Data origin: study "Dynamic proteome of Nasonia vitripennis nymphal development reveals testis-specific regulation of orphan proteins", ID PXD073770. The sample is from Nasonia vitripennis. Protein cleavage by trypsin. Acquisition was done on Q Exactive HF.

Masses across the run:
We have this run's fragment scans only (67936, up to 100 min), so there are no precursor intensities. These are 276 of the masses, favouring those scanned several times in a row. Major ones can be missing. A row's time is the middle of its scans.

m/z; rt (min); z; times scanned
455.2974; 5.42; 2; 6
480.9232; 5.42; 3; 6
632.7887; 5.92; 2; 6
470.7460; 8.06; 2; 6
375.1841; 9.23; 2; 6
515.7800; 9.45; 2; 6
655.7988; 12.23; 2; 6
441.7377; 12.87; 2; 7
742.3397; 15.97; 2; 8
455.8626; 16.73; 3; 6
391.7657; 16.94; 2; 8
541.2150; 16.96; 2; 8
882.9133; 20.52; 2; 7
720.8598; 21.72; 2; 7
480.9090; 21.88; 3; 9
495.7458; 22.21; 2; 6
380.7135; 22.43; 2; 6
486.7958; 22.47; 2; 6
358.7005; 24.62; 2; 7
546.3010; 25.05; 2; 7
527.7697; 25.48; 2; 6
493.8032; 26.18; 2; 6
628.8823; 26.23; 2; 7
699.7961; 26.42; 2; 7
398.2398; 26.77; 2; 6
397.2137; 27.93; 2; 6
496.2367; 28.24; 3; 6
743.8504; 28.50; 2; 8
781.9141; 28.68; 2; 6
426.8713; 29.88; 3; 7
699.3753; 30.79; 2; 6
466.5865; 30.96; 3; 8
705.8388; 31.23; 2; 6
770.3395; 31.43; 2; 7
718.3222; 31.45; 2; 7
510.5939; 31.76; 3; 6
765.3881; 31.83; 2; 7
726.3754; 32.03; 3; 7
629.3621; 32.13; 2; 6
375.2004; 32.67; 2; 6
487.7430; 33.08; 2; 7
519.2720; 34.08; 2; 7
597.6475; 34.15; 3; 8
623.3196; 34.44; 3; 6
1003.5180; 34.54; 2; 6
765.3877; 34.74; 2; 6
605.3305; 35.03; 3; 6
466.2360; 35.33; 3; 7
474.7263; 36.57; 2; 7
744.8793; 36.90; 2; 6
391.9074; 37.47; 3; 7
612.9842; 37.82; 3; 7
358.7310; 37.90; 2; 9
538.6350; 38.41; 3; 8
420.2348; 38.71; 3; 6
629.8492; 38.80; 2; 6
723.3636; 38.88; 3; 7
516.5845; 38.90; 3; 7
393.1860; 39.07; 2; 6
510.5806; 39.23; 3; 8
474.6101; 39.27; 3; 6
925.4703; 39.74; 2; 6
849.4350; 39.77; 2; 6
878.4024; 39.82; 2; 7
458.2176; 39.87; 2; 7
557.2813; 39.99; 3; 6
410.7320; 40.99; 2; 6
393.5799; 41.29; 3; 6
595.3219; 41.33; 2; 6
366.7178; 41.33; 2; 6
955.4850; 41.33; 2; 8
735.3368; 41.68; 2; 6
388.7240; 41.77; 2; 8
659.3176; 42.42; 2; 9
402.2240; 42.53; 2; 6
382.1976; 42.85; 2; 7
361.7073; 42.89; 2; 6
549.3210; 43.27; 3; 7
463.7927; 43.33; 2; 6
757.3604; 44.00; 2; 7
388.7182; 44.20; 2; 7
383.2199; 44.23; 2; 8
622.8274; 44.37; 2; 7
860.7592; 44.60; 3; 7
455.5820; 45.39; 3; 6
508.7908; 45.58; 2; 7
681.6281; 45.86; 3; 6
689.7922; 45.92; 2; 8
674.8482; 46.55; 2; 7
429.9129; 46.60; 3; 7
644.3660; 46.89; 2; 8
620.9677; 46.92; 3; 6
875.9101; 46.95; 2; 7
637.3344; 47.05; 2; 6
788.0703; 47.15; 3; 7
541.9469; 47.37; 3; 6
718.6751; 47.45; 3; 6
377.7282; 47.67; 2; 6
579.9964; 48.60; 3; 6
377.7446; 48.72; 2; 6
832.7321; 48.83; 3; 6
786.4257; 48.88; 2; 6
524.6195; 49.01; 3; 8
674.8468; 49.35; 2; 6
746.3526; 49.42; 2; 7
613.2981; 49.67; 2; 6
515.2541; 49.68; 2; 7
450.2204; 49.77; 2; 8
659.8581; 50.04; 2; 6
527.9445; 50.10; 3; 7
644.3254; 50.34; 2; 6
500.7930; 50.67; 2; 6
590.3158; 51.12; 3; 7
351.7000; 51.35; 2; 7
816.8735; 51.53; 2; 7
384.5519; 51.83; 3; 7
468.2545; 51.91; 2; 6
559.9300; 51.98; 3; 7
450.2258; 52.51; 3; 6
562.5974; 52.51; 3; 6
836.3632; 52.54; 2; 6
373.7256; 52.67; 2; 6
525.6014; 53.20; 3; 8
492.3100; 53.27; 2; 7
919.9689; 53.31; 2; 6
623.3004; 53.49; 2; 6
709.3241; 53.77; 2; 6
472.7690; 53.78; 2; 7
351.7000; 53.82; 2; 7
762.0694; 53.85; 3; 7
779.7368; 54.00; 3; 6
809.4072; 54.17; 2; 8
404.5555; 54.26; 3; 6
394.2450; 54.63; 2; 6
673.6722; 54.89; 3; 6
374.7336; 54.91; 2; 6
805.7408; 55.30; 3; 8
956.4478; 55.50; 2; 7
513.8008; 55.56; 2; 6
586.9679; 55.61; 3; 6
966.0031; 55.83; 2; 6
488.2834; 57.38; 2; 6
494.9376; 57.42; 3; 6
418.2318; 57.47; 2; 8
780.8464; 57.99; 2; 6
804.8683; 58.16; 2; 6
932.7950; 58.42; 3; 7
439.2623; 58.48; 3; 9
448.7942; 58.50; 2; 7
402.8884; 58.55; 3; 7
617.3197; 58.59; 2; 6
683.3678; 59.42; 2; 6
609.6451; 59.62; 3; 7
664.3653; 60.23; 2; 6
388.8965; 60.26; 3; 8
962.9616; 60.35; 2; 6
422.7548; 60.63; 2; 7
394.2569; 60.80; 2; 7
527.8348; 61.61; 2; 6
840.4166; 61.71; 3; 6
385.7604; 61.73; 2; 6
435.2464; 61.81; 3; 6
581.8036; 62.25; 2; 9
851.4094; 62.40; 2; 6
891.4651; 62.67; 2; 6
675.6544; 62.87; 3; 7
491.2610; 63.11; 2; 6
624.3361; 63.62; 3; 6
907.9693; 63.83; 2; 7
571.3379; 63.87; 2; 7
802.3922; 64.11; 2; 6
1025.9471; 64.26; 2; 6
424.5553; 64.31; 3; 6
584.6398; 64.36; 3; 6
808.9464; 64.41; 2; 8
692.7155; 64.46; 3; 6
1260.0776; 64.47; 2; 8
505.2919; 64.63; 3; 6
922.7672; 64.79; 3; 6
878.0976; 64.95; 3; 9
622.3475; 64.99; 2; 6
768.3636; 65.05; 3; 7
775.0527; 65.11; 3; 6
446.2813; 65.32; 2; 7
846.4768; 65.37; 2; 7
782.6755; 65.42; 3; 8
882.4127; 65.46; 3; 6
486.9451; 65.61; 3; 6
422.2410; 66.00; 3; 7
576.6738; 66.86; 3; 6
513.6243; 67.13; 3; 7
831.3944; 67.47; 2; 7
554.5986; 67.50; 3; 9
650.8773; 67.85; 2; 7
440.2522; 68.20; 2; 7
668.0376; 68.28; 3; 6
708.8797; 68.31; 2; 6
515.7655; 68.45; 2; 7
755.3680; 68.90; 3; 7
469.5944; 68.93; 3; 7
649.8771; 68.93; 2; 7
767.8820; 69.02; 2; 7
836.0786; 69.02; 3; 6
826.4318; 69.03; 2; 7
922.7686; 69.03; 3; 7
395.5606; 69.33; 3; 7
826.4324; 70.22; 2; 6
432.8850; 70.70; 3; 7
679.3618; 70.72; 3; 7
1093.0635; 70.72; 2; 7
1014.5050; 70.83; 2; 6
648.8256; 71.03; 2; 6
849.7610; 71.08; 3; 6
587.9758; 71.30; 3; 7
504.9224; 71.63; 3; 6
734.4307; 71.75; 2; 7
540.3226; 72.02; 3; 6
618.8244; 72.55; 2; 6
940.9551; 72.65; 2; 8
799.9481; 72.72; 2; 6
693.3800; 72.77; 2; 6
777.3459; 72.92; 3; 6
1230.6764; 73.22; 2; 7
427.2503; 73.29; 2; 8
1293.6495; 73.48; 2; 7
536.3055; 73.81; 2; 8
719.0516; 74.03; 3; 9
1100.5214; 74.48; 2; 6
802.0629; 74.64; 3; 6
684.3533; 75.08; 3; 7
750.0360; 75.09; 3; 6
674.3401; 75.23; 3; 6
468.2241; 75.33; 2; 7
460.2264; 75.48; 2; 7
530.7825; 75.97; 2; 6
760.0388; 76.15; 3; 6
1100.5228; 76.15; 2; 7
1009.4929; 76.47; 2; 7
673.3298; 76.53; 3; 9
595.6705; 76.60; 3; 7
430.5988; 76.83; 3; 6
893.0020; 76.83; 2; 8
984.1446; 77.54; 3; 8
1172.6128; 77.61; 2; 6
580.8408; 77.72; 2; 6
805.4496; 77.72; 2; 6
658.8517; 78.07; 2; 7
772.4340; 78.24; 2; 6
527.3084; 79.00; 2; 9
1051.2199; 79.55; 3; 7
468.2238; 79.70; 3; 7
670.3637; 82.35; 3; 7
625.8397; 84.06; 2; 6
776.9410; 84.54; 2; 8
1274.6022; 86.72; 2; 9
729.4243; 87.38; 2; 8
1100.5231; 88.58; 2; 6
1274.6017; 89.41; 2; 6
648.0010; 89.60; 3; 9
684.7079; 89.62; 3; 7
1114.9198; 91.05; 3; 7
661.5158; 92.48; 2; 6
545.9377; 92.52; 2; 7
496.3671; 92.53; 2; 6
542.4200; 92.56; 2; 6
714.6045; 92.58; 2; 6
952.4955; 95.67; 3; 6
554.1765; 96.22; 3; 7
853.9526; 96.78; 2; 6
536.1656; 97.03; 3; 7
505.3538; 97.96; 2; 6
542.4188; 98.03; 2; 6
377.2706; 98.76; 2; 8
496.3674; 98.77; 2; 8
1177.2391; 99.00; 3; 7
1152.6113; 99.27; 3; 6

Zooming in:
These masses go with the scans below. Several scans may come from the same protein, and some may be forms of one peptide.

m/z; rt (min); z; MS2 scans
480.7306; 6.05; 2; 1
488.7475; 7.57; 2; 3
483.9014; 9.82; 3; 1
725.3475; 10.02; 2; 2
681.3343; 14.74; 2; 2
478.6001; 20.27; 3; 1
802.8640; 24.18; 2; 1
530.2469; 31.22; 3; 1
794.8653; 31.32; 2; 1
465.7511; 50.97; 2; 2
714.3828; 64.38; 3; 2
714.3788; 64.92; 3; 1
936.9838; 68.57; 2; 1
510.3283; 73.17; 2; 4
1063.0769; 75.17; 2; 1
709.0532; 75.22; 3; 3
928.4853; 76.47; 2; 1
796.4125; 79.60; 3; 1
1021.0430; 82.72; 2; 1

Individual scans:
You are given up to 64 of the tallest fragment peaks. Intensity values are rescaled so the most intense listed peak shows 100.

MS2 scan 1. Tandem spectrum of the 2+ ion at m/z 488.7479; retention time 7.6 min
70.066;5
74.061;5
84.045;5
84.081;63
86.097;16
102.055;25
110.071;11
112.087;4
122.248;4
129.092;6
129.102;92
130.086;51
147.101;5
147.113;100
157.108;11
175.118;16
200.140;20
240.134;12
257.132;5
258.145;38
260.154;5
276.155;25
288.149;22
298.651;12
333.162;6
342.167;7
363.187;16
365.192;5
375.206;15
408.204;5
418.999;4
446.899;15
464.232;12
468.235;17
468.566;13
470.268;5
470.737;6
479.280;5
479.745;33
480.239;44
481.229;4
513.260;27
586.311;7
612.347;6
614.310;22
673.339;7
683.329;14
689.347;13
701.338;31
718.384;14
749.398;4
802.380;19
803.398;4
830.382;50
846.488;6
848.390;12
Proposed sequence: RMPQTSEK (confidence 99%)
From: Protein ROP (100119538, A0A7M7LJ98)
Assigned peaks:
147.113  y1 +K
276.155  y2 +E
363.187  y3 +S
464.232  y4 +T
689.347  y6 +PQ
288.149  b2 +RM
513.260  b4 +PQ
257.132  b4^2
614.310  b5 +T
701.338  b6 +S
830.382  b7 +E
129.102  y1-18
130.086  y1-17
258.145  y2-18
802.380  y7-18
298.651  b5-18^2
683.329  b6-18
342.167  b6-18^2
260.154  a2
586.311  a5
479.745  prec-18^2
480.239  prec-17^2
70.066  immonium P
74.061  immonium T
84.045  immonium E-18
84.081  immonium K-17
102.055  immonium E
112.087  immonium R-17

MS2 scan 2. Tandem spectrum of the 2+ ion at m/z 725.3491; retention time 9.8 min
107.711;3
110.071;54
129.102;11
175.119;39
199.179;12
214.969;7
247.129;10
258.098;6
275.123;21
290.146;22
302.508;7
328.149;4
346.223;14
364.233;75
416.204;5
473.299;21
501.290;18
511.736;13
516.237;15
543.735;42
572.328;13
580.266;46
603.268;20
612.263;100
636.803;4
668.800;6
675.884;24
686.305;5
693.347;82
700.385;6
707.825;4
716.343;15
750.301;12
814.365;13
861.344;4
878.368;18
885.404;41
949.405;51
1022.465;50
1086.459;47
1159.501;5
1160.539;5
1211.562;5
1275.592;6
Proposed sequence: LIHHAQM(+15.99)SPEDR (confidence 99%)
From: Protein ROP (100119538, A0A7M7LJ98)
Assigned peaks:
175.119  y1 +R
290.146  y2 +D
516.237  y4 +PE
603.268  y5 +S
750.301  y6 +M(+15.99)
878.368  y7 +Q
949.405  y8 +A
1086.459  y9 +H
543.735  y9^2
612.263  y10^2 +H
668.800  y11^2 +I
364.233  b3 +LIH
501.290  b4 +H
572.328  b5 +A
700.385  b6 +Q
1160.539  b10
1275.592  b11 +D
686.305  y6-64
814.365  y7-64
861.344  y7-17
885.404  y8-64
1022.465  y9-64
511.736  y9-64^2
580.266  y10-64^2
636.803  y11-64^2
346.223  b3-18
199.179  a2
473.299  a4
693.347  prec-64^2
716.343  prec-18^2
247.129  internal-HH-28
275.123  internal-HH
110.071  immonium H

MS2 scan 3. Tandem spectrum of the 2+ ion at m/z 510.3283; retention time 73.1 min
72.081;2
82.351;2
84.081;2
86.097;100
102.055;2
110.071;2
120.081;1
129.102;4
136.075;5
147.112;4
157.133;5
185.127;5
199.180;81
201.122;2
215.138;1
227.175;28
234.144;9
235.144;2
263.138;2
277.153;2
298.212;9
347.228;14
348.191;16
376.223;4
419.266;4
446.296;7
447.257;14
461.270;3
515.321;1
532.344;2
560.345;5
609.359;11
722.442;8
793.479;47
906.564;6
Proposed sequence: IIALYVLSK (confidence 99%)
From: Protein ROP (100119538, A0A7M7LJ98)
Assigned peaks:
147.112  y1 +K
234.144  y2 +S
347.228  y3 +L
446.296  y4 +V
609.359  y5 +Y
722.442  y6 +L
793.479  y7 +A
906.564  y8 +I
227.175  b2 +II
298.212  b3 +A
129.102  y1-18
215.138  y4-17^2
199.180  a2
157.133  internal-IA-28
185.127  internal-IA
201.122  internal-LS
235.144  internal-YV-28
263.138  internal-YV
277.153  internal-LY
348.191  internal-ALY
376.223  internal-LYV
447.257  internal-ALYV
72.081  immonium V
84.081  immonium K-17
86.097  immonium L/I
136.075  immonium Y

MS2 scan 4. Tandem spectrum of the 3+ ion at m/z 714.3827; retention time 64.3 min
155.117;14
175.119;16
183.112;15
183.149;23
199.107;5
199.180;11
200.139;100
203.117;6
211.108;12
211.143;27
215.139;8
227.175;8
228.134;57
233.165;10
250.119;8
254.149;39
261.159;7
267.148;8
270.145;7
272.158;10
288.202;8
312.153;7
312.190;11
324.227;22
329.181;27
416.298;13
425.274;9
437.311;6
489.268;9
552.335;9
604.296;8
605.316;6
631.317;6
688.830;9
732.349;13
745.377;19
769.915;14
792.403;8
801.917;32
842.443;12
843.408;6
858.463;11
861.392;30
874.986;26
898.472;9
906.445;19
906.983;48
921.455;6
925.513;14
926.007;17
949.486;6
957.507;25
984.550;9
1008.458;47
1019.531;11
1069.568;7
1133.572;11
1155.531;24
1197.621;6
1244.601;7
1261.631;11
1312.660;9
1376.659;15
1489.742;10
Proposed sequence: NITPILLDQNINNM(+15.99)DKLR (confidence 99%)
From: Protein ROP (100119538, A0A7M7LJ98)
Assigned peaks:
175.119  y1 +R
288.202  y2 +L
416.298  y3 +K
792.403  y6 +NM(+15.99)D
906.445  y7 +N
1019.531  y8 +I
1133.572  y9 +N
1261.631  y10 +Q
631.317  y10^2
1376.659  y11 +D
688.830  y11^2
1489.742  y12 +L
745.377  y12^2
801.917  y13^2 +L
858.463  y14^2 +I
906.983  y15^2 +P
957.507  y16^2 +T
228.134  b2 +NI
329.181  b3 +T
842.443  y7-64
1069.568  y9-64
1244.601  y10-17
1312.660  y11-64
769.915  y13-64^2
874.986  y15-64^2
898.472  y15-17^2
925.513  y16-64^2
211.108  b2-17
312.153  b3-17
200.139  a2
183.149  internal-PI-28
199.107  internal-TP
199.180  internal-IL-28
211.143  internal-PI
215.139  internal-IT
227.175  internal-IL
312.190  internal-ITP
324.227  internal-PIL
425.274  internal-ITPI
437.311  internal-PILL
552.335  internal-PILLD
926.007  y16-64^2 M+1
Probable co-eluting peptide: GTLFFEQDGDAVK, 2+, precursor 713.85. Ions: b3 272.158, y5 489.268, y6 604.296, y7 732.349, y8 861.392, y9 1008.458, y10 1155.531

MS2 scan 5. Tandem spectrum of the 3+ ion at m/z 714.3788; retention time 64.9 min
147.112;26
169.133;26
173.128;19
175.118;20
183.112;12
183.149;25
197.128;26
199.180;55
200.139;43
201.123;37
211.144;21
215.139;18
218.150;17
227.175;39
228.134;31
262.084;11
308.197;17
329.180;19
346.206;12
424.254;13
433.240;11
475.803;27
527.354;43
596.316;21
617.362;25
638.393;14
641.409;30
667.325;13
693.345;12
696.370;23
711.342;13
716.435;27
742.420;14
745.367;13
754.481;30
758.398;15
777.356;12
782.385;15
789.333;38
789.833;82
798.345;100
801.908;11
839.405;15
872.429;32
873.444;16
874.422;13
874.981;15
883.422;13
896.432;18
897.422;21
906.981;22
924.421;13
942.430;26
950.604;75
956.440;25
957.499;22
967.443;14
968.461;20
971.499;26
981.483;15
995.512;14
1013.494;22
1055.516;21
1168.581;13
Same precursor as scan 4. Shared peaks include that scan's b2, b3, y1, y12^2, y13^2, y15^2 and y16^2.
Proposed sequence: NITPILLDQNINNM(+15.99)DKLR (confidence 90%)
From: Protein ROP (100119538, A0A7M7LJ98)
Assigned peaks:
175.118  y1 +R
745.367  y12^2
801.908  y13^2 +L
906.981  y15^2 +PI
957.499  y16^2 +T
228.134  b2 +NI
329.180  b3 +T
874.981  y15-64^2
200.139  a2

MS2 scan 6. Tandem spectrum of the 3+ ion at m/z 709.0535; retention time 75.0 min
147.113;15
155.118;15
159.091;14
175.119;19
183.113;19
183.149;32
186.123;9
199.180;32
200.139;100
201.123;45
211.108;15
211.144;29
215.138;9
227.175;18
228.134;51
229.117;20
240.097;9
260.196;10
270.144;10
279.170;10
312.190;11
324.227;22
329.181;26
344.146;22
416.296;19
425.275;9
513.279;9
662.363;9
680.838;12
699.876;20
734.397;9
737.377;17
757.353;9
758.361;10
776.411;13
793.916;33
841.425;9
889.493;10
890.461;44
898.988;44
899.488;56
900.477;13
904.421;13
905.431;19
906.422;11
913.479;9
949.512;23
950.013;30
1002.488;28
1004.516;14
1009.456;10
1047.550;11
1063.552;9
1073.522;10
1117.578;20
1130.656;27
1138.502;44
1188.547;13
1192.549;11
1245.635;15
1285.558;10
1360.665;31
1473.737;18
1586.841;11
Compared with scan 5, this peptide measures about 15.98 Da lighter. Recurring here: that scan's b2, b3 and y1. Shifted by that mass, divided by the ion's charge: scan 5's y12^2 to 737.377, y13^2 to 793.916, y15^2 to 898.988, y16^2 to 949.512.
Proposed sequence: NITPILLDQNINNMDKLR (confidence 99%)
From: Protein ROP (100119538, A0A7M7LJ98)
Assigned peaks:
175.119  y1 +R
416.296  y3 +KL
662.363  y5 +MD
776.411  y6 +N
1117.578  y9 +NIN
1245.635  y10 +Q
1360.665  y11 +D
680.838  y11^2
1473.737  y12 +L
737.377  y12^2
1586.841  y13 +L
793.916  y13^2
898.988  y15^2 +PI
949.512  y16^2 +T
228.134  b2 +NI
329.181  b3 +T
211.108  b2-17
200.139  a2
183.149  internal-PI-28
199.180  internal-IL-28
201.123  internal-LD-28
211.144  internal-PI
215.138  internal-IT
227.175  internal-IL
229.117  internal-LD
312.190  internal-ITP
324.227  internal-PIL
425.275  internal-ITPI
899.488  y15^2 M+1
950.013  y16^2 M+1

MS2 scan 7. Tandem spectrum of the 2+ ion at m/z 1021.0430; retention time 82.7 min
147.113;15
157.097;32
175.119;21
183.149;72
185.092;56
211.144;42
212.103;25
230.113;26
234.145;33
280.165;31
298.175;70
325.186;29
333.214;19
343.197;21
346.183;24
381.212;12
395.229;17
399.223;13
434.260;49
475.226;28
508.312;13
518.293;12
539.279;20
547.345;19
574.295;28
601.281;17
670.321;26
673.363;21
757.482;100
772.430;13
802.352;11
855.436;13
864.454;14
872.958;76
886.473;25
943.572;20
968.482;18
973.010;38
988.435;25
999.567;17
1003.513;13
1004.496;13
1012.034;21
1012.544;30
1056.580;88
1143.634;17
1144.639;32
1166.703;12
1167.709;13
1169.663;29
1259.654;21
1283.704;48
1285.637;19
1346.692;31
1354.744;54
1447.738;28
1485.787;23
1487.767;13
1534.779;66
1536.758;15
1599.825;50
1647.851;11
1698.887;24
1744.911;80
Proposed sequence: QTIVNMANLGLNVVVEGNR (confidence 99%)
From: Protein ROP (100119538, A0A7M7LJ98)
Assigned peaks:
175.119  y1 +R
346.183  y3 +GN
475.226  y4 +E
574.295  y5 +V
673.363  y6 +V
772.430  y7 +V
886.473  y8 +N
999.567  y9 +L
1056.580  y10 +G
1169.663  y11 +L
1283.704  y12 +N
1354.744  y13 +A
1485.787  y14 +M
1599.825  y15 +N
1698.887  y16 +V
230.113  b2 +QT
343.197  b3 +I
212.103  b2-18
325.186  b3-18
539.279  b5-17
670.321  b6-17
968.482  b9-17
1012.034  prec-18^2
1012.544  prec-18^2 M+1
Probable co-eluting peptide: SPIPISTSDSNWPLLTVSK, 2+, precursor 1021.54. Ions: y1 147.113, b2 185.092, y2 234.145, b3 298.175, y3 333.214, b4 395.229, y4 434.260, b5 508.312, y5 547.345, y7 757.482, y10 1144.639, y11 1259.654, y12 1346.692, y13 1447.738, y14 1534.779, y15 1647.851, y16 1744.911

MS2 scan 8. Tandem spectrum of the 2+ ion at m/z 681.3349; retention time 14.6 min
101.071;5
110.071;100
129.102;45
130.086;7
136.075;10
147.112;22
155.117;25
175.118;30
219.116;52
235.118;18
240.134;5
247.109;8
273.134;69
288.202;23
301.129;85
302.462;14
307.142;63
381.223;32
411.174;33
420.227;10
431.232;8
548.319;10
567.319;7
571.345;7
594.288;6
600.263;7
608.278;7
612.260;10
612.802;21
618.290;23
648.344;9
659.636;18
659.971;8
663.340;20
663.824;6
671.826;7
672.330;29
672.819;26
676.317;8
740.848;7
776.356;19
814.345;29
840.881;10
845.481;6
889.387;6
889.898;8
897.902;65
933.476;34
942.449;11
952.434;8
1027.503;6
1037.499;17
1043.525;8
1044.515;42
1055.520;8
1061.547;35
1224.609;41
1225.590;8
Proposed sequence: HYQGNVDKLC(+57.02)K (confidence 99%)
From: Protein ROP (100119538, A0A7M7LJ98)
Assigned peaks:
147.112  y1 +K
307.142  y2 +C(+57.02)
420.227  y3 +L
548.319  y4 +K
663.340  y5 +D
933.476  y8 +GNV
1061.547  y9 +Q
1224.609  y10 +Y
612.802  y10^2
301.129  b2 +HY
600.263  b5 +QGN
814.345  b7 +VD
942.449  b8 +K
1055.520  b9 +L
608.278  b10^2 +C(+57.02)
129.102  y1-18
130.086  y1-17
1043.525  y9-18
1044.515  y9-17
411.174  b3-18
1037.499  b9-18
273.134  a2
672.330  prec-18^2
672.819  prec-17^2
101.071  immonium Q
110.071  immonium H
136.075  immonium Y

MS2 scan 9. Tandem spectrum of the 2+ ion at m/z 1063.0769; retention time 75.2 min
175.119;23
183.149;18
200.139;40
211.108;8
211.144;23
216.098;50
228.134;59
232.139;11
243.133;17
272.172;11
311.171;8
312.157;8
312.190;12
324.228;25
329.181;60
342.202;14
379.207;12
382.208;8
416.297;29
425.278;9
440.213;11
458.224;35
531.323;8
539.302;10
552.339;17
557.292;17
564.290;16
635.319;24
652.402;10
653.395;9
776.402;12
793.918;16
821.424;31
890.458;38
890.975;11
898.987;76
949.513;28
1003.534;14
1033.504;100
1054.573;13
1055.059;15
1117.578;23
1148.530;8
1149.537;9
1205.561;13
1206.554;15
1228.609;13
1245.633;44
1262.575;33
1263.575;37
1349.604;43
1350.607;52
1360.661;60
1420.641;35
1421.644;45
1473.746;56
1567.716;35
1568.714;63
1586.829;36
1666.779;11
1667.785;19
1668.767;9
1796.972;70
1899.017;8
The same neutral mass as scan 6, at another charge and at about the same time. The peaks in common include scan 6's y9, y10, y11, y12, y13, y13^2, y15^2 and y16^2.
Proposed sequence: NITPILLDQNINNMDKLR (confidence 99%)
From: Protein ROP (100119538, A0A7M7LJ98)
Assigned peaks:
175.119  y1 +R
416.297  y3 +KL
531.323  y4 +D
776.402  y6 +NM
890.458  y7 +N
1003.534  y8 +I
1117.578  y9 +N
1245.633  y10 +Q
1360.661  y11 +D
1473.746  y12 +L
1586.829  y13 +L
793.918  y13^2
1796.972  y15 +PI
898.987  y15^2
949.513  y16^2 +T
228.134  b2 +NI
329.181  b3 +T
652.402  b6 +PIL
1228.609  y10-17
211.108  b2-17
311.171  b3-18
312.157  b3-17
200.139  a2
183.149  internal-PI-28
211.144  internal-PI
312.190  internal-ITP
324.228  internal-PIL
342.202  internal-LLD
425.278  internal-ITPI
552.339  internal-PILLD
Probable co-eluting peptide: SQLEVFASGGDPDSVAGQFGR, 2+, precursor 1062.51. Ions: b2 216.098, y2 232.139, y3 379.207, b4 458.224, b5 557.292, y5 564.290, y8 821.424, y10 1033.504, y11 1148.530, y12 1205.561, y13 1262.575, y14 1349.604, y15 1420.641, y16 1567.716, y17 1666.779

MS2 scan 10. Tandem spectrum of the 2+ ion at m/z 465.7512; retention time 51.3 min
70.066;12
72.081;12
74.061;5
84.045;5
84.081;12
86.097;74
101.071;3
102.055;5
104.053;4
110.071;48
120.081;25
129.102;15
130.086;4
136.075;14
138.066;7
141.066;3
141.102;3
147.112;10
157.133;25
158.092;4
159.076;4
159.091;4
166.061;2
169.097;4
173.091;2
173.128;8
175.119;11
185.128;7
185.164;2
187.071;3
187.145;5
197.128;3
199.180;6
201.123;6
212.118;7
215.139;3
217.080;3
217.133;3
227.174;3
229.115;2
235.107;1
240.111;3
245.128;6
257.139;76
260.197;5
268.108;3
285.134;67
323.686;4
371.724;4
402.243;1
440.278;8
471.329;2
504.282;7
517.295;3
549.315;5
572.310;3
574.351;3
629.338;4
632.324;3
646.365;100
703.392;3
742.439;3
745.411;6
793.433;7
Proposed sequence: HFPFLGGR (confidence 99%)
From: Protein ROP (100119538, A0A7M7LJ98)
Assigned peaks:
175.119  y1 +R
402.243  y4 +LGG
549.315  y5 +F
646.365  y6 +P
323.686  y6^2
793.433  y7 +F
285.134  b2 +HF
158.092  y1-17
629.338  y6-17
257.139  a2
217.133  internal-FP-28
245.128  internal-FP
70.066  immonium P
86.097  immonium L/I
110.071  immonium H
120.081  immonium F

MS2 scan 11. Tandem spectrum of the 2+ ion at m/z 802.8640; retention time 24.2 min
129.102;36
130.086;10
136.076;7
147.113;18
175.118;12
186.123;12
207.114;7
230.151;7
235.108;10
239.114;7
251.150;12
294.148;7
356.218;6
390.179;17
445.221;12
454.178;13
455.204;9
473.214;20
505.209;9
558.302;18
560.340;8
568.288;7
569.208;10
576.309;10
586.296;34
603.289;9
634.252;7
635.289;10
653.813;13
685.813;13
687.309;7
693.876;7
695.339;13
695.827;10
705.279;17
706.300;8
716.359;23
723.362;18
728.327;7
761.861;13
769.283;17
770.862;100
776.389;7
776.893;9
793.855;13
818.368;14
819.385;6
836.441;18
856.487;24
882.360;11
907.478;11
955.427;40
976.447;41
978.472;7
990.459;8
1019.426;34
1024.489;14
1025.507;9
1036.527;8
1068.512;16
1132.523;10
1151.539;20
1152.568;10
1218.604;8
Proposed sequence: YATHLHLAEDC(+57.02)M(+15.99)K (confidence 99%)
From: Protein ROP (100119538, A0A7M7LJ98)
Assigned peaks:
147.113  y1 +K
294.148  y2 +M(+15.99)
454.178  y3 +C(+57.02)
569.208  y4 +D
769.283  y6 +AE
882.360  y7 +L
1019.426  y8 +H
1132.523  y9 +L
635.289  y10^2 +H
685.813  y11^2 +T
235.108  b2 +YA
473.214  b4 +TH
586.296  b5 +L
723.362  b6 +H
836.441  b7 +L
907.478  b8 +A
1036.527  b9 +E
1151.539  b10 +D
129.102  y1-18
130.086  y1-17
230.151  y2-64
390.179  y3-64
505.209  y4-64
634.252  y5-64
818.368  y7-64
955.427  y8-64
1068.512  y9-64
603.289  y10-64^2
653.813  y11-64^2
455.204  b4-18
568.288  b5-18
207.114  a2
445.221  a4
558.302  a5
770.862  prec-64^2
793.855  prec-18^2
136.076  immonium Y

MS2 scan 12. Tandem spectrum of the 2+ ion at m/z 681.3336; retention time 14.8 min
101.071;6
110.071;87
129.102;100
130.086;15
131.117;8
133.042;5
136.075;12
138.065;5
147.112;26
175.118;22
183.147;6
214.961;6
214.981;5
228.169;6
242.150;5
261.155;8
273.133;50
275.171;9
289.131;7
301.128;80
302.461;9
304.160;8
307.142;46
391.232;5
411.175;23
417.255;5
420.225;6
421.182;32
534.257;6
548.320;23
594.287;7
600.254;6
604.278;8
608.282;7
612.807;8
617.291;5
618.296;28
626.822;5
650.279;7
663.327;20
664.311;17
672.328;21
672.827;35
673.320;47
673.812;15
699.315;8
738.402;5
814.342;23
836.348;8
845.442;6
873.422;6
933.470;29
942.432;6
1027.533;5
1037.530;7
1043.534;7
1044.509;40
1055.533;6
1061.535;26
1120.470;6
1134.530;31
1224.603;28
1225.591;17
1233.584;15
Same precursor as scan 8 and at about the same time. The peaks in common include that scan's y1, y2, y3, y4, y8, y9, y10 and y10^2.
Proposed sequence: HYQGNVDKLC(+57.02)K (confidence 99%)
From: Protein ROP (100119538, A0A7M7LJ98)
Assigned peaks:
147.112  y1 +K
307.142  y2 +C(+57.02)
420.225  y3 +L
548.320  y4 +K
933.470  y8
1061.535  y9 +Q
1224.603  y10 +Y
612.807  y10^2
301.128  b2 +HY
600.254  b5 +QGN
699.315  b6 +V
814.342  b7 +D
942.432  b8 +K
1055.533  b9 +L
608.282  b10^2 +C(+57.02)
129.102  y1-18
130.086  y1-17
289.131  y2-18
1043.534  y9-18
1044.509  y9-17
604.278  y10-17^2
411.175  b3-18
1037.530  b9-18
273.133  a2
1027.533  a9
672.328  prec-18^2
672.827  prec-17^2
101.071  immonium Q
110.071  immonium H
133.042  immonium C(cam)
136.075  immonium Y

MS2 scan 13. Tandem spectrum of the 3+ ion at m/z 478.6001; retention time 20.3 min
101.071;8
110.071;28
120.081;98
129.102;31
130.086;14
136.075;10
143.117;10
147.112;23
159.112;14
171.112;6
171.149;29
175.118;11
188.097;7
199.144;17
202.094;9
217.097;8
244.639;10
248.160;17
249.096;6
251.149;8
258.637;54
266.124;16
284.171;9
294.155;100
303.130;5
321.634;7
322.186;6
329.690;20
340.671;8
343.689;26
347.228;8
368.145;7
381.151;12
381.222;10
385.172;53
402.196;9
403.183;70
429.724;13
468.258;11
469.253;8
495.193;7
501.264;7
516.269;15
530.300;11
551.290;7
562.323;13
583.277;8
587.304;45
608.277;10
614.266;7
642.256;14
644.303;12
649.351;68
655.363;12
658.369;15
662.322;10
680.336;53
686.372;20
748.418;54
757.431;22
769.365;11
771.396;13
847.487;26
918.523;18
Proposed sequence: HQHIAVVSTNVTK (confidence 99%)
From: Protein ROP (100119538, A0A7M7LJ98)
Assigned peaks:
147.112  y1 +K
248.160  y2 +T
347.228  y3 +V
562.323  y5 +TN
649.351  y6 +S
748.418  y7 +V
847.487  y8 +V
918.523  y9 +A
266.124  b2 +HQ
403.183  b3 +H
202.094  b3^2
516.269  b4 +I
258.637  b4^2
587.304  b5 +A
294.155  b5^2
686.372  b6 +V
343.689  b6^2
129.102  y1-18
130.086  y1-17
249.096  b2-17
385.172  b3-18
143.117  internal-AV-28
171.112  internal-AV
171.149  internal-VV-28
199.144  internal-VV
251.149  internal-HI
303.130  internal-STN
322.186  internal-HIA
402.196  internal-VSTN
101.071  immonium Q
110.071  immonium H

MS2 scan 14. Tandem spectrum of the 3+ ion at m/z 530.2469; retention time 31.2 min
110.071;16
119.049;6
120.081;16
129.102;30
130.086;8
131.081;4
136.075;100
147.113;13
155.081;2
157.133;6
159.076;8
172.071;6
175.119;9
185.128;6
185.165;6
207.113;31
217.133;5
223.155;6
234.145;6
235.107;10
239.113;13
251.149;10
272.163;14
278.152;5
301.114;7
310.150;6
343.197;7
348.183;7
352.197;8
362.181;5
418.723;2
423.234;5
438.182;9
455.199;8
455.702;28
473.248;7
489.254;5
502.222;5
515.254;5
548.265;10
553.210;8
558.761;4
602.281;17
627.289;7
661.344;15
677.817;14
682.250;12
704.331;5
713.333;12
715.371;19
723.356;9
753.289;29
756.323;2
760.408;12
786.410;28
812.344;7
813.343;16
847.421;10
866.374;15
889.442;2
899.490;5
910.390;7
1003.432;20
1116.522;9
Relative to scan 11, the neutral mass is about 15.99 Da lighter. Shared peaks include scan 11's b2, b6 and y1. Shifted by that mass: that scan's y2 to 278.152, y3 to 438.182, y4 to 553.210, y6 to 753.289, y7 to 866.374.
Proposed sequence: YATHLHLAEDC(+57.02)MK (confidence 99%)
From: Protein ROP (100119538, A0A7M7LJ98)
Assigned peaks:
147.113  y1 +K
278.152  y2 +M
438.182  y3 +C(+57.02)
553.210  y4 +D
682.250  y5 +E
753.289  y6 +A
866.374  y7 +L
1003.432  y8 +H
502.222  y8^2
1116.522  y9 +L
558.761  y9^2
627.289  y10^2 +H
677.817  y11^2 +T
713.333  y12^2 +A
235.107  b2 +YA
723.356  b6
362.181  b6^2
418.723  b7^2 +L
129.102  y1-18
130.086  y1-17
704.331  y12-18^2
455.199  b4-18
207.113  a2
157.133  internal-LA-28
185.128  internal-LA
223.155  internal-HL-28
239.113  internal-TH
251.149  internal-HL
310.150  internal-ATH
352.197  internal-THL
423.234  internal-ATHL
489.254  internal-THLH
110.071  immonium H
136.075  immonium Y

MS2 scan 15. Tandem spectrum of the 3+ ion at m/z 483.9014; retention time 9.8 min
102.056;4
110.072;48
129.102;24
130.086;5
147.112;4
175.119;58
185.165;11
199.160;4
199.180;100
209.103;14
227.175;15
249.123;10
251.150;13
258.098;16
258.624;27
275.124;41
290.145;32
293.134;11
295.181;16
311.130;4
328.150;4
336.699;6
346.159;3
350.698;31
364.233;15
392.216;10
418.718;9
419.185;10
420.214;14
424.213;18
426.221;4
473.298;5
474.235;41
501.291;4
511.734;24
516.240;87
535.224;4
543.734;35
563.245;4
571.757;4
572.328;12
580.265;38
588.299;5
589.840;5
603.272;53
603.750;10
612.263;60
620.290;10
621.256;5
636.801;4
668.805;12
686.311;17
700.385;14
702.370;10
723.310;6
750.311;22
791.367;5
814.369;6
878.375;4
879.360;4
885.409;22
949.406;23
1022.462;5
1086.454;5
The same neutral mass as scan 2, in a different charge state and at about the same time. Shared peaks include scan 2's y4, y5, y6, y8, y9, y9^2, y10^2 and y11^2.
Proposed sequence: LIHHAQM(+15.99)SPEDR (confidence 99%)
From: Protein ROP (100119538, A0A7M7LJ98)
Assigned peaks:
175.119  y1 +R
290.145  y2 +D
419.185  y3 +E
516.240  y4 +P
258.624  y4^2
603.272  y5 +S
750.311  y6 +M(+15.99)
949.406  y8 +AQ
1086.454  y9 +H
543.734  y9^2
612.263  y10^2 +H
668.805  y11^2 +I
227.175  b2 +LI
364.233  b3 +H
501.291  b4 +H
251.150  b4^2
572.328  b5 +A
700.385  b6 +Q
350.698  b6^2
424.213  b7^2 +M(+15.99)
293.134  y5-18^2
686.311  y6-64
814.369  y7-64
885.409  y8-64
1022.462  y9-64
511.734  y9-64^2
535.224  y9-17^2
580.265  y10-64^2
603.750  y10-17^2
199.180  a2
473.298  a4
209.103  internal-HA
275.124  internal-HH
346.159  internal-HHA
102.056  immonium E
110.072  immonium H

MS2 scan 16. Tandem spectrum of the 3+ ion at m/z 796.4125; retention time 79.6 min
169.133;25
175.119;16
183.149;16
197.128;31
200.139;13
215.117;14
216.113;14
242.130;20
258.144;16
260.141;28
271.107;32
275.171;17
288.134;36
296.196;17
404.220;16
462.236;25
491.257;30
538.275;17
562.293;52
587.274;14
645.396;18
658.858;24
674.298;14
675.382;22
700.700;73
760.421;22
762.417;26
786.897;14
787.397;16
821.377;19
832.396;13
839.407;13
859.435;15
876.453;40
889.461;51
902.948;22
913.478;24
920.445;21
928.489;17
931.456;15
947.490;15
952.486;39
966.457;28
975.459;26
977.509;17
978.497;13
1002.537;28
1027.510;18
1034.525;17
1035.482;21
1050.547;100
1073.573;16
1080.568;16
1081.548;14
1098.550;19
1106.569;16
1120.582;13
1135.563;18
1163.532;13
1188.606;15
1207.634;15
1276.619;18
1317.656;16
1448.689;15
Proposed sequence: WTPVVKDIMEDAIEDKLEQK (confidence 99%)
From: Protein ROP (100119538, A0A7M7LJ98)
Assigned peaks:
275.171  y2 +QK
404.220  y3 +E
645.396  y5 +KL
760.421  y6 +D
889.461  y7 +E
1002.537  y8 +I
1073.573  y9 +A
1188.606  y10 +D
1317.656  y11 +E
1448.689  y12 +M
902.948  y15^2 +KDI
952.486  y16^2 +V
1050.547  y18^2 +PV
700.700  y18^3
288.134  b2 +WT
258.144  y2-17
260.141  a2
296.196  internal-PVV

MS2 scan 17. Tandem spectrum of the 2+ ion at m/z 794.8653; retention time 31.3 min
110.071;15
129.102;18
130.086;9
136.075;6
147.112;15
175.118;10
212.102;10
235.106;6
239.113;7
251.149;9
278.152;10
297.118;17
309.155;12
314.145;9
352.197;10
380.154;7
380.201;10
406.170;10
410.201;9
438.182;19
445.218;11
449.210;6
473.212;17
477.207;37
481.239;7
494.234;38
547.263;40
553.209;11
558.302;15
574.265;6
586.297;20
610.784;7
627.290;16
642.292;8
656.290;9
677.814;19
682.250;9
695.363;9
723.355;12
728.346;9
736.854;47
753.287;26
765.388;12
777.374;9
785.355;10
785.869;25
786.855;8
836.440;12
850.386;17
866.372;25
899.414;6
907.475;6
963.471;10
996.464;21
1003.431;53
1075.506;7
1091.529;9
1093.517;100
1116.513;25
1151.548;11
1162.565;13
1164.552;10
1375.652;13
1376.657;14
Same neutral mass as scan 14, at another charge and at about the same time. The peaks in common include scan 14's y4, y5, y6, y7, y8, y9, y10^2 and y11^2.
Proposed sequence: YATHLHLAEDC(+57.02)MK (confidence 99%)
From: Protein ROP (100119538, A0A7M7LJ98)
Assigned peaks:
147.112  y1 +K
278.152  y2 +M
438.182  y3 +C(+57.02)
553.209  y4 +D
682.250  y5 +E
753.287  y6 +A
866.372  y7 +L
1003.431  y8 +H
1116.513  y9 +L
627.290  y10^2 +H
677.814  y11^2 +T
235.106  b2 +YA
473.212  b4 +TH
586.297  b5 +L
723.355  b6 +H
836.440  b7 +L
907.475  b8 +A
1151.548  b10 +ED
656.290  b11^2 +C(+57.02)
129.102  y1-18
130.086  y1-17
445.218  a4
558.302  a5
695.363  a6
352.197  internal-THL
110.071  immonium H
136.075  immonium Y
Probable co-eluting peptide: GGPPNAPPGGGPGGPMNR, 2+, precursor 793.88. Ions: y1 175.118, b3 212.102, b4 309.155, b6 494.234, y7 728.346, y10 899.414, y11 996.464, y12 1093.517, y13 1164.552, y15 1375.652

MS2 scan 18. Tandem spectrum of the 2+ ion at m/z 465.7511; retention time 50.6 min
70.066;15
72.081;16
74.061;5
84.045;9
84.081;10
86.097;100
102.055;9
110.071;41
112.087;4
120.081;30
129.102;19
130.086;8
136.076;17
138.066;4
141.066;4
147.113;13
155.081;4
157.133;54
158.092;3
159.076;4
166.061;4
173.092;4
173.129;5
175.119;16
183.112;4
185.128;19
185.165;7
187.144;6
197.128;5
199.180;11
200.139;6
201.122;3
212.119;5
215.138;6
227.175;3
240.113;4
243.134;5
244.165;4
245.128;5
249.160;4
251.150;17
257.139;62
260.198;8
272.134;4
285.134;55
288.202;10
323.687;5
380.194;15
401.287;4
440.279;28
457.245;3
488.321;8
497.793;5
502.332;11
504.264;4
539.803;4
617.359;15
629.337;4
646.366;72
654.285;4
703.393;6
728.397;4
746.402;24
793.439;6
Same precursor as scan 10. The peaks in common include that scan's b2, y1, y6, y6^2 and y7.
Proposed sequence: HFPFLGGR (confidence 90%)
From: Protein ROP (100119538, A0A7M7LJ98)
Assigned peaks:
175.119  y1 +R
646.366  y6
323.687  y6^2
793.439  y7 +F
285.134  b2 +HF
158.092  y1-17
272.134  y3-17
629.337  y6-17
257.139  a2
245.128  internal-FP
70.066  immonium P
86.097  immonium L/I
110.071  immonium H
112.087  immonium R-17
120.081  immonium F
Probable co-eluting peptide: ALEDTILR, 2+, precursor 465.77. Ions: b2 185.128, y2 288.202, y3 401.287, y4 502.332, y5 617.359, y6 746.402

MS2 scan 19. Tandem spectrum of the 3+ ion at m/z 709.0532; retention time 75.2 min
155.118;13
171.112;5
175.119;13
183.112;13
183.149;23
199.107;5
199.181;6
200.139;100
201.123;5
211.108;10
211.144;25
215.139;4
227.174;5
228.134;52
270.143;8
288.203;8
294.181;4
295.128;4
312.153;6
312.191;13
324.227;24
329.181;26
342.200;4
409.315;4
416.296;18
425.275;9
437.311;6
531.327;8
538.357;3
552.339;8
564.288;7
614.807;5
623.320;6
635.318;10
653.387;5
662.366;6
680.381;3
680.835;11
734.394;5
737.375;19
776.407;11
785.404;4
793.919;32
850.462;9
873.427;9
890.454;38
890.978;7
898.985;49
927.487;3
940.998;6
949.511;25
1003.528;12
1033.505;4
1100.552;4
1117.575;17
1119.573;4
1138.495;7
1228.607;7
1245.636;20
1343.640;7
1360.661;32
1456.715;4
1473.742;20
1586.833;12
Same precursor as scan 6 and at about the same time. The peaks in common include scan 6's y11, y11^2, y12, y12^2, y13, y13^2, y15^2 and y16^2.
Proposed sequence: NITPILLDQNINNMDKLR (confidence 99%)
From: Protein ROP (100119538, A0A7M7LJ98)
Assigned peaks:
175.119  y1 +R
288.203  y2 +L
416.296  y3 +K
531.327  y4 +D
662.366  y5 +M
776.407  y6 +N
890.454  y7 +N
1003.528  y8 +I
1117.575  y9 +N
1245.636  y10 +Q
623.320  y10^2
1360.661  y11 +D
680.835  y11^2
1473.742  y12 +L
737.375  y12^2
1586.833  y13 +L
793.919  y13^2
850.462  y14^2 +I
898.985  y15^2 +P
949.511  y16^2 +T
228.134  b2 +NI
329.181  b3 +T
873.427  y7-17
1100.552  y9-17
1228.607  y10-17
614.807  y10-17^2
1343.640  y11-17
1456.715  y12-17
785.404  y13-17^2
940.998  y16-17^2
211.108  b2-17
312.153  b3-17
200.139  a2
171.112  internal-TP-28
183.149  internal-PI-28
199.107  internal-TP
199.181  internal-IL-28
211.144  internal-PI
215.139  internal-IT
227.174  internal-IL
294.181  internal-ITP-18
312.191  internal-ITP
324.227  internal-PIL
342.200  internal-LLD
425.275  internal-ITPI
437.311  internal-PILL
552.339  internal-PILLD

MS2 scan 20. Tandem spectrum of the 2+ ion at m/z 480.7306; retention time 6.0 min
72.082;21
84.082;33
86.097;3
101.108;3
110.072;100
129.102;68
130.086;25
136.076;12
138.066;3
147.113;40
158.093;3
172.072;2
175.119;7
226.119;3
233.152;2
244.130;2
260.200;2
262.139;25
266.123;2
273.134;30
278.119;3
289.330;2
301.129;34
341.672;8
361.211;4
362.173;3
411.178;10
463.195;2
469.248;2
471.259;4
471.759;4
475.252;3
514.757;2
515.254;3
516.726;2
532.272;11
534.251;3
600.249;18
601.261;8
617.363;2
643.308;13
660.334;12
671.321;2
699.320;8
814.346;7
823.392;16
Against scan 12, the neutral mass is about 401.21 Da lighter. The peaks in common include that scan's b2, b5, b6, b7 and y1. Shifted by that mass: scan 12's y8 to 532.272 (y5 here), y9 to 660.334 (y6 here), y10 to 823.392 (y7 here).
Proposed sequence: HYQGNVDK (confidence 99%)
From: Protein ROP (100119538, A0A7M7LJ98)
Assigned peaks:
147.113  y1 +K
262.139  y2 +D
361.211  y3 +V
475.252  y4 +N
532.272  y5 +G
660.334  y6 +Q
823.392  y7 +Y
301.129  b2 +HY
600.249  b5 +QGN
699.320  b6 +V
814.346  b7 +D
129.102  y1-18
130.086  y1-17
244.130  y2-18
643.308  y6-17
411.178  b3-18
273.134  a2
671.321  a6
172.072  internal-GN
463.195  internal-YQGN
72.082  immonium V
84.082  immonium K-17
101.108  immonium K
110.072  immonium H
136.076  immonium Y

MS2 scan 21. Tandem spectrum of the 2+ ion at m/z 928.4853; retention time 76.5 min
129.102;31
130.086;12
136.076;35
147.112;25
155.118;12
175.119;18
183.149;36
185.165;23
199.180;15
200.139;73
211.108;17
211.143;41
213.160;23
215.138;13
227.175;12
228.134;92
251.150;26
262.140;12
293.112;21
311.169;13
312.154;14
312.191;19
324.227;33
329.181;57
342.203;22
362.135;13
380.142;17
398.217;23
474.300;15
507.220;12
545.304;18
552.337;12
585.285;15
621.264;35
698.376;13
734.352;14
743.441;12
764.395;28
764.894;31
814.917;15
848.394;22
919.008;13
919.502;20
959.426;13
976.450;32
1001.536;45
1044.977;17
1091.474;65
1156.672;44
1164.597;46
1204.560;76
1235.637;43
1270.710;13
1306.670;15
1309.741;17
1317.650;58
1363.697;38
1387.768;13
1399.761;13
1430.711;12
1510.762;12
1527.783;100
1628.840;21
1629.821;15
Against scan 19, the neutral mass is about 269.18 Da lighter. Shared peaks include scan 19's b2 and b3. Shifted by that mass: scan 19's y3 to 147.112 (y1 here), y4 to 262.140 (y2 here), y6 to 507.220 (y4 here), y7 to 621.264 (y5 here), y8 to 734.352 (y6 here).
Proposed sequence: NITPILLDQNINNMDK (confidence 99%)
From: Protein ROP (100119538, A0A7M7LJ98)
Assigned peaks:
147.112  y1 +K
262.140  y2 +D
507.220  y4 +NM
621.264  y5 +N
734.352  y6 +I
848.394  y7 +N
976.450  y8 +Q
1091.474  y9 +D
1204.560  y10 +L
1317.650  y11 +L
1430.711  y12 +I
1527.783  y13 +P
764.395  y13^2
1628.840  y14 +T
814.917  y14^2
228.134  b2 +NI
329.181  b3 +T
129.102  y1-18
130.086  y1-17
959.426  y8-17
1510.762  y13-17
211.108  b2-17
311.169  b3-18
312.154  b3-17
200.139  a2
183.149  internal-PI-28
199.180  internal-IL-28
211.143  internal-PI
215.138  internal-IT
227.175  internal-IL
312.191  internal-ITP
324.227  internal-PIL
552.337  internal-PILLD
764.894  y13^2 M+1
Probable co-eluting peptide: IVELEEELRVVGNNLK, 2+, precursor 927.52. Ions: b2 213.160, b3 342.203, y5 545.304, y7 743.441, y11 1270.710, b11 1309.741, y12 1399.761

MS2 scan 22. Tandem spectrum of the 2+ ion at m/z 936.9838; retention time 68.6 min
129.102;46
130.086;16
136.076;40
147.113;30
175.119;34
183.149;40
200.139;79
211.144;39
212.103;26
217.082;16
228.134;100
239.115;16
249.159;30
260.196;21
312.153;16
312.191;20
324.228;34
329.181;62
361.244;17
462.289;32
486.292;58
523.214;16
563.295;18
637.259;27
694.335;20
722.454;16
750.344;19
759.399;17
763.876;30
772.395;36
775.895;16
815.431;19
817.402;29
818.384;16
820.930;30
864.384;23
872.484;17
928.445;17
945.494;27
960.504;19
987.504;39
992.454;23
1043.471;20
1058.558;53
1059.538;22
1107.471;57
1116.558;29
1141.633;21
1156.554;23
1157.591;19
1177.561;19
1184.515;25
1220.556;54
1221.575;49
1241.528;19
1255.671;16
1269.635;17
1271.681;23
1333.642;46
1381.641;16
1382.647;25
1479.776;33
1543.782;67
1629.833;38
Proposed sequence: NITPILLDQNINNM(+15.99)DK with an M+1 precursor (confidence 99%)
From: Protein ROP (100119538, A0A7M7LJ98)
Assigned peaks:
147.113  y1 +K
523.214  y4 +NM(+15.99)D
637.259  y5 +N
750.344  y6 +I
864.384  y7 +N
992.454  y8 +Q
1107.471  y9 +D
1220.556  y10 +L
1333.642  y11 +L
1543.782  y13 +PI
772.395  y13^2
228.134  b2 +NI
329.181  b3 +T
129.102  y1-18
130.086  y1-17
928.445  y8-64
1043.471  y9-64
1156.554  y10-64
1269.635  y11-64
1479.776  y13-64
763.876  y13-17^2
312.153  b3-17
200.139  a2
312.191  internal-ITP
324.228  internal-PIL

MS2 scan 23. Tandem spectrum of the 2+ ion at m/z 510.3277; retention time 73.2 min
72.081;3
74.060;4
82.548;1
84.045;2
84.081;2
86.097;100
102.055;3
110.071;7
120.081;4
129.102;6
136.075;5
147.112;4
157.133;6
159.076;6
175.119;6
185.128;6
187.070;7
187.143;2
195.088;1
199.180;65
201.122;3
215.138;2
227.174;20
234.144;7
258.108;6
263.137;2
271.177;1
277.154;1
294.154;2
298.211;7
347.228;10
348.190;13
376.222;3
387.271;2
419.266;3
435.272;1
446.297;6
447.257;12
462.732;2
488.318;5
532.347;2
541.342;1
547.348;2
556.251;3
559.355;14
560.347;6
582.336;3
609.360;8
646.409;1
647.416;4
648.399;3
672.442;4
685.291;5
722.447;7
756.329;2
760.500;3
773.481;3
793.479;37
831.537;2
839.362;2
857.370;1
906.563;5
Same precursor as scan 3 and at about the same time. The peaks in common include scan 3's y1, y2, y3, y4, y5, y6, y7 and y8.
Proposed sequence: IIALYVLSK (confidence 99%)
From: Protein ROP (100119538, A0A7M7LJ98)
Assigned peaks:
147.112  y1 +K
234.144  y2 +S
347.228  y3 +L
446.297  y4 +V
609.360  y5 +Y
722.447  y6 +L
793.479  y7 +A
906.563  y8 +I
227.174  b2 +II
298.211  b3 +A
129.102  y1-18
215.138  y4-17^2
199.180  a2
157.133  internal-IA-28
185.128  internal-IA
201.122  internal-LS
263.137  internal-YV
277.154  internal-LY
348.190  internal-ALY
376.222  internal-LYV
447.257  internal-ALYV
72.081  immonium V
84.081  immonium K-17
86.097  immonium L/I
136.075  immonium Y

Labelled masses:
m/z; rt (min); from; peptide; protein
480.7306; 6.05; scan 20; HYQGNVDK; Protein ROP (A0A7M7LJ98)
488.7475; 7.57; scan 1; RMPQTSEK; Protein ROP (A0A7M7LJ98)
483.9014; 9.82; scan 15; LIHHAQM(+15.99)SPEDR; Protein ROP (A0A7M7LJ98)
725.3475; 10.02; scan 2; LIHHAQM(+15.99)SPEDR; Protein ROP (A0A7M7LJ98)
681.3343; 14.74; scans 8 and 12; HYQGNVDKLC(+57.02)K; Protein ROP (A0A7M7LJ98)
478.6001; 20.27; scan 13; HQHIAVVSTNVTK; Protein ROP (A0A7M7LJ98)
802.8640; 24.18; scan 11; YATHLHLAEDC(+57.02)M(+15.99)K; Protein ROP (A0A7M7LJ98)
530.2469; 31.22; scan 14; YATHLHLAEDC(+57.02)MK; Protein ROP (A0A7M7LJ98)
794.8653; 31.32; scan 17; YATHLHLAEDC(+57.02)MK; Protein ROP (A0A7M7LJ98)
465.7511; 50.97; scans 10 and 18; HFPFLGGR; Protein ROP (A0A7M7LJ98)
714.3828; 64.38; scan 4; NITPILLDQNINNM(+15.99)DKLR; Protein ROP (A0A7M7LJ98)
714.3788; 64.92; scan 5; NITPILLDQNINNM(+15.99)DKLR; Protein ROP (A0A7M7LJ98)
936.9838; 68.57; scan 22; NITPILLDQNINNM(+15.99)DK with an M+1 precursor; Protein ROP (A0A7M7LJ98)
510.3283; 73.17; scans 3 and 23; IIALYVLSK; Protein ROP (A0A7M7LJ98)
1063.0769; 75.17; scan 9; NITPILLDQNINNMDKLR; Protein ROP (A0A7M7LJ98)
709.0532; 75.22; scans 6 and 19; NITPILLDQNINNMDKLR; Protein ROP (A0A7M7LJ98)
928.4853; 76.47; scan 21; NITPILLDQNINNMDK; Protein ROP (A0A7M7LJ98)
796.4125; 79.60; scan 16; WTPVVKDIMEDAIEDKLEQK; Protein ROP (A0A7M7LJ98)
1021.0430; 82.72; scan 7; QTIVNMANLGLNVVVEGNR; Protein ROP (A0A7M7LJ98)

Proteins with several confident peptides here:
- Scans 1, 2, 3, 4, 5, 6, 7, 8, 9, 10, 11, 12, 13, 14, 15, 16, 17, 18, 19, 20, 21, 22 and 23: 12 peptides of Protein ROP (100119538, A0A7M7LJ98). These scans cover residues 293-305, 315-322, 345-368, 390-416, 427-457 and 479-506 of its 591 residues.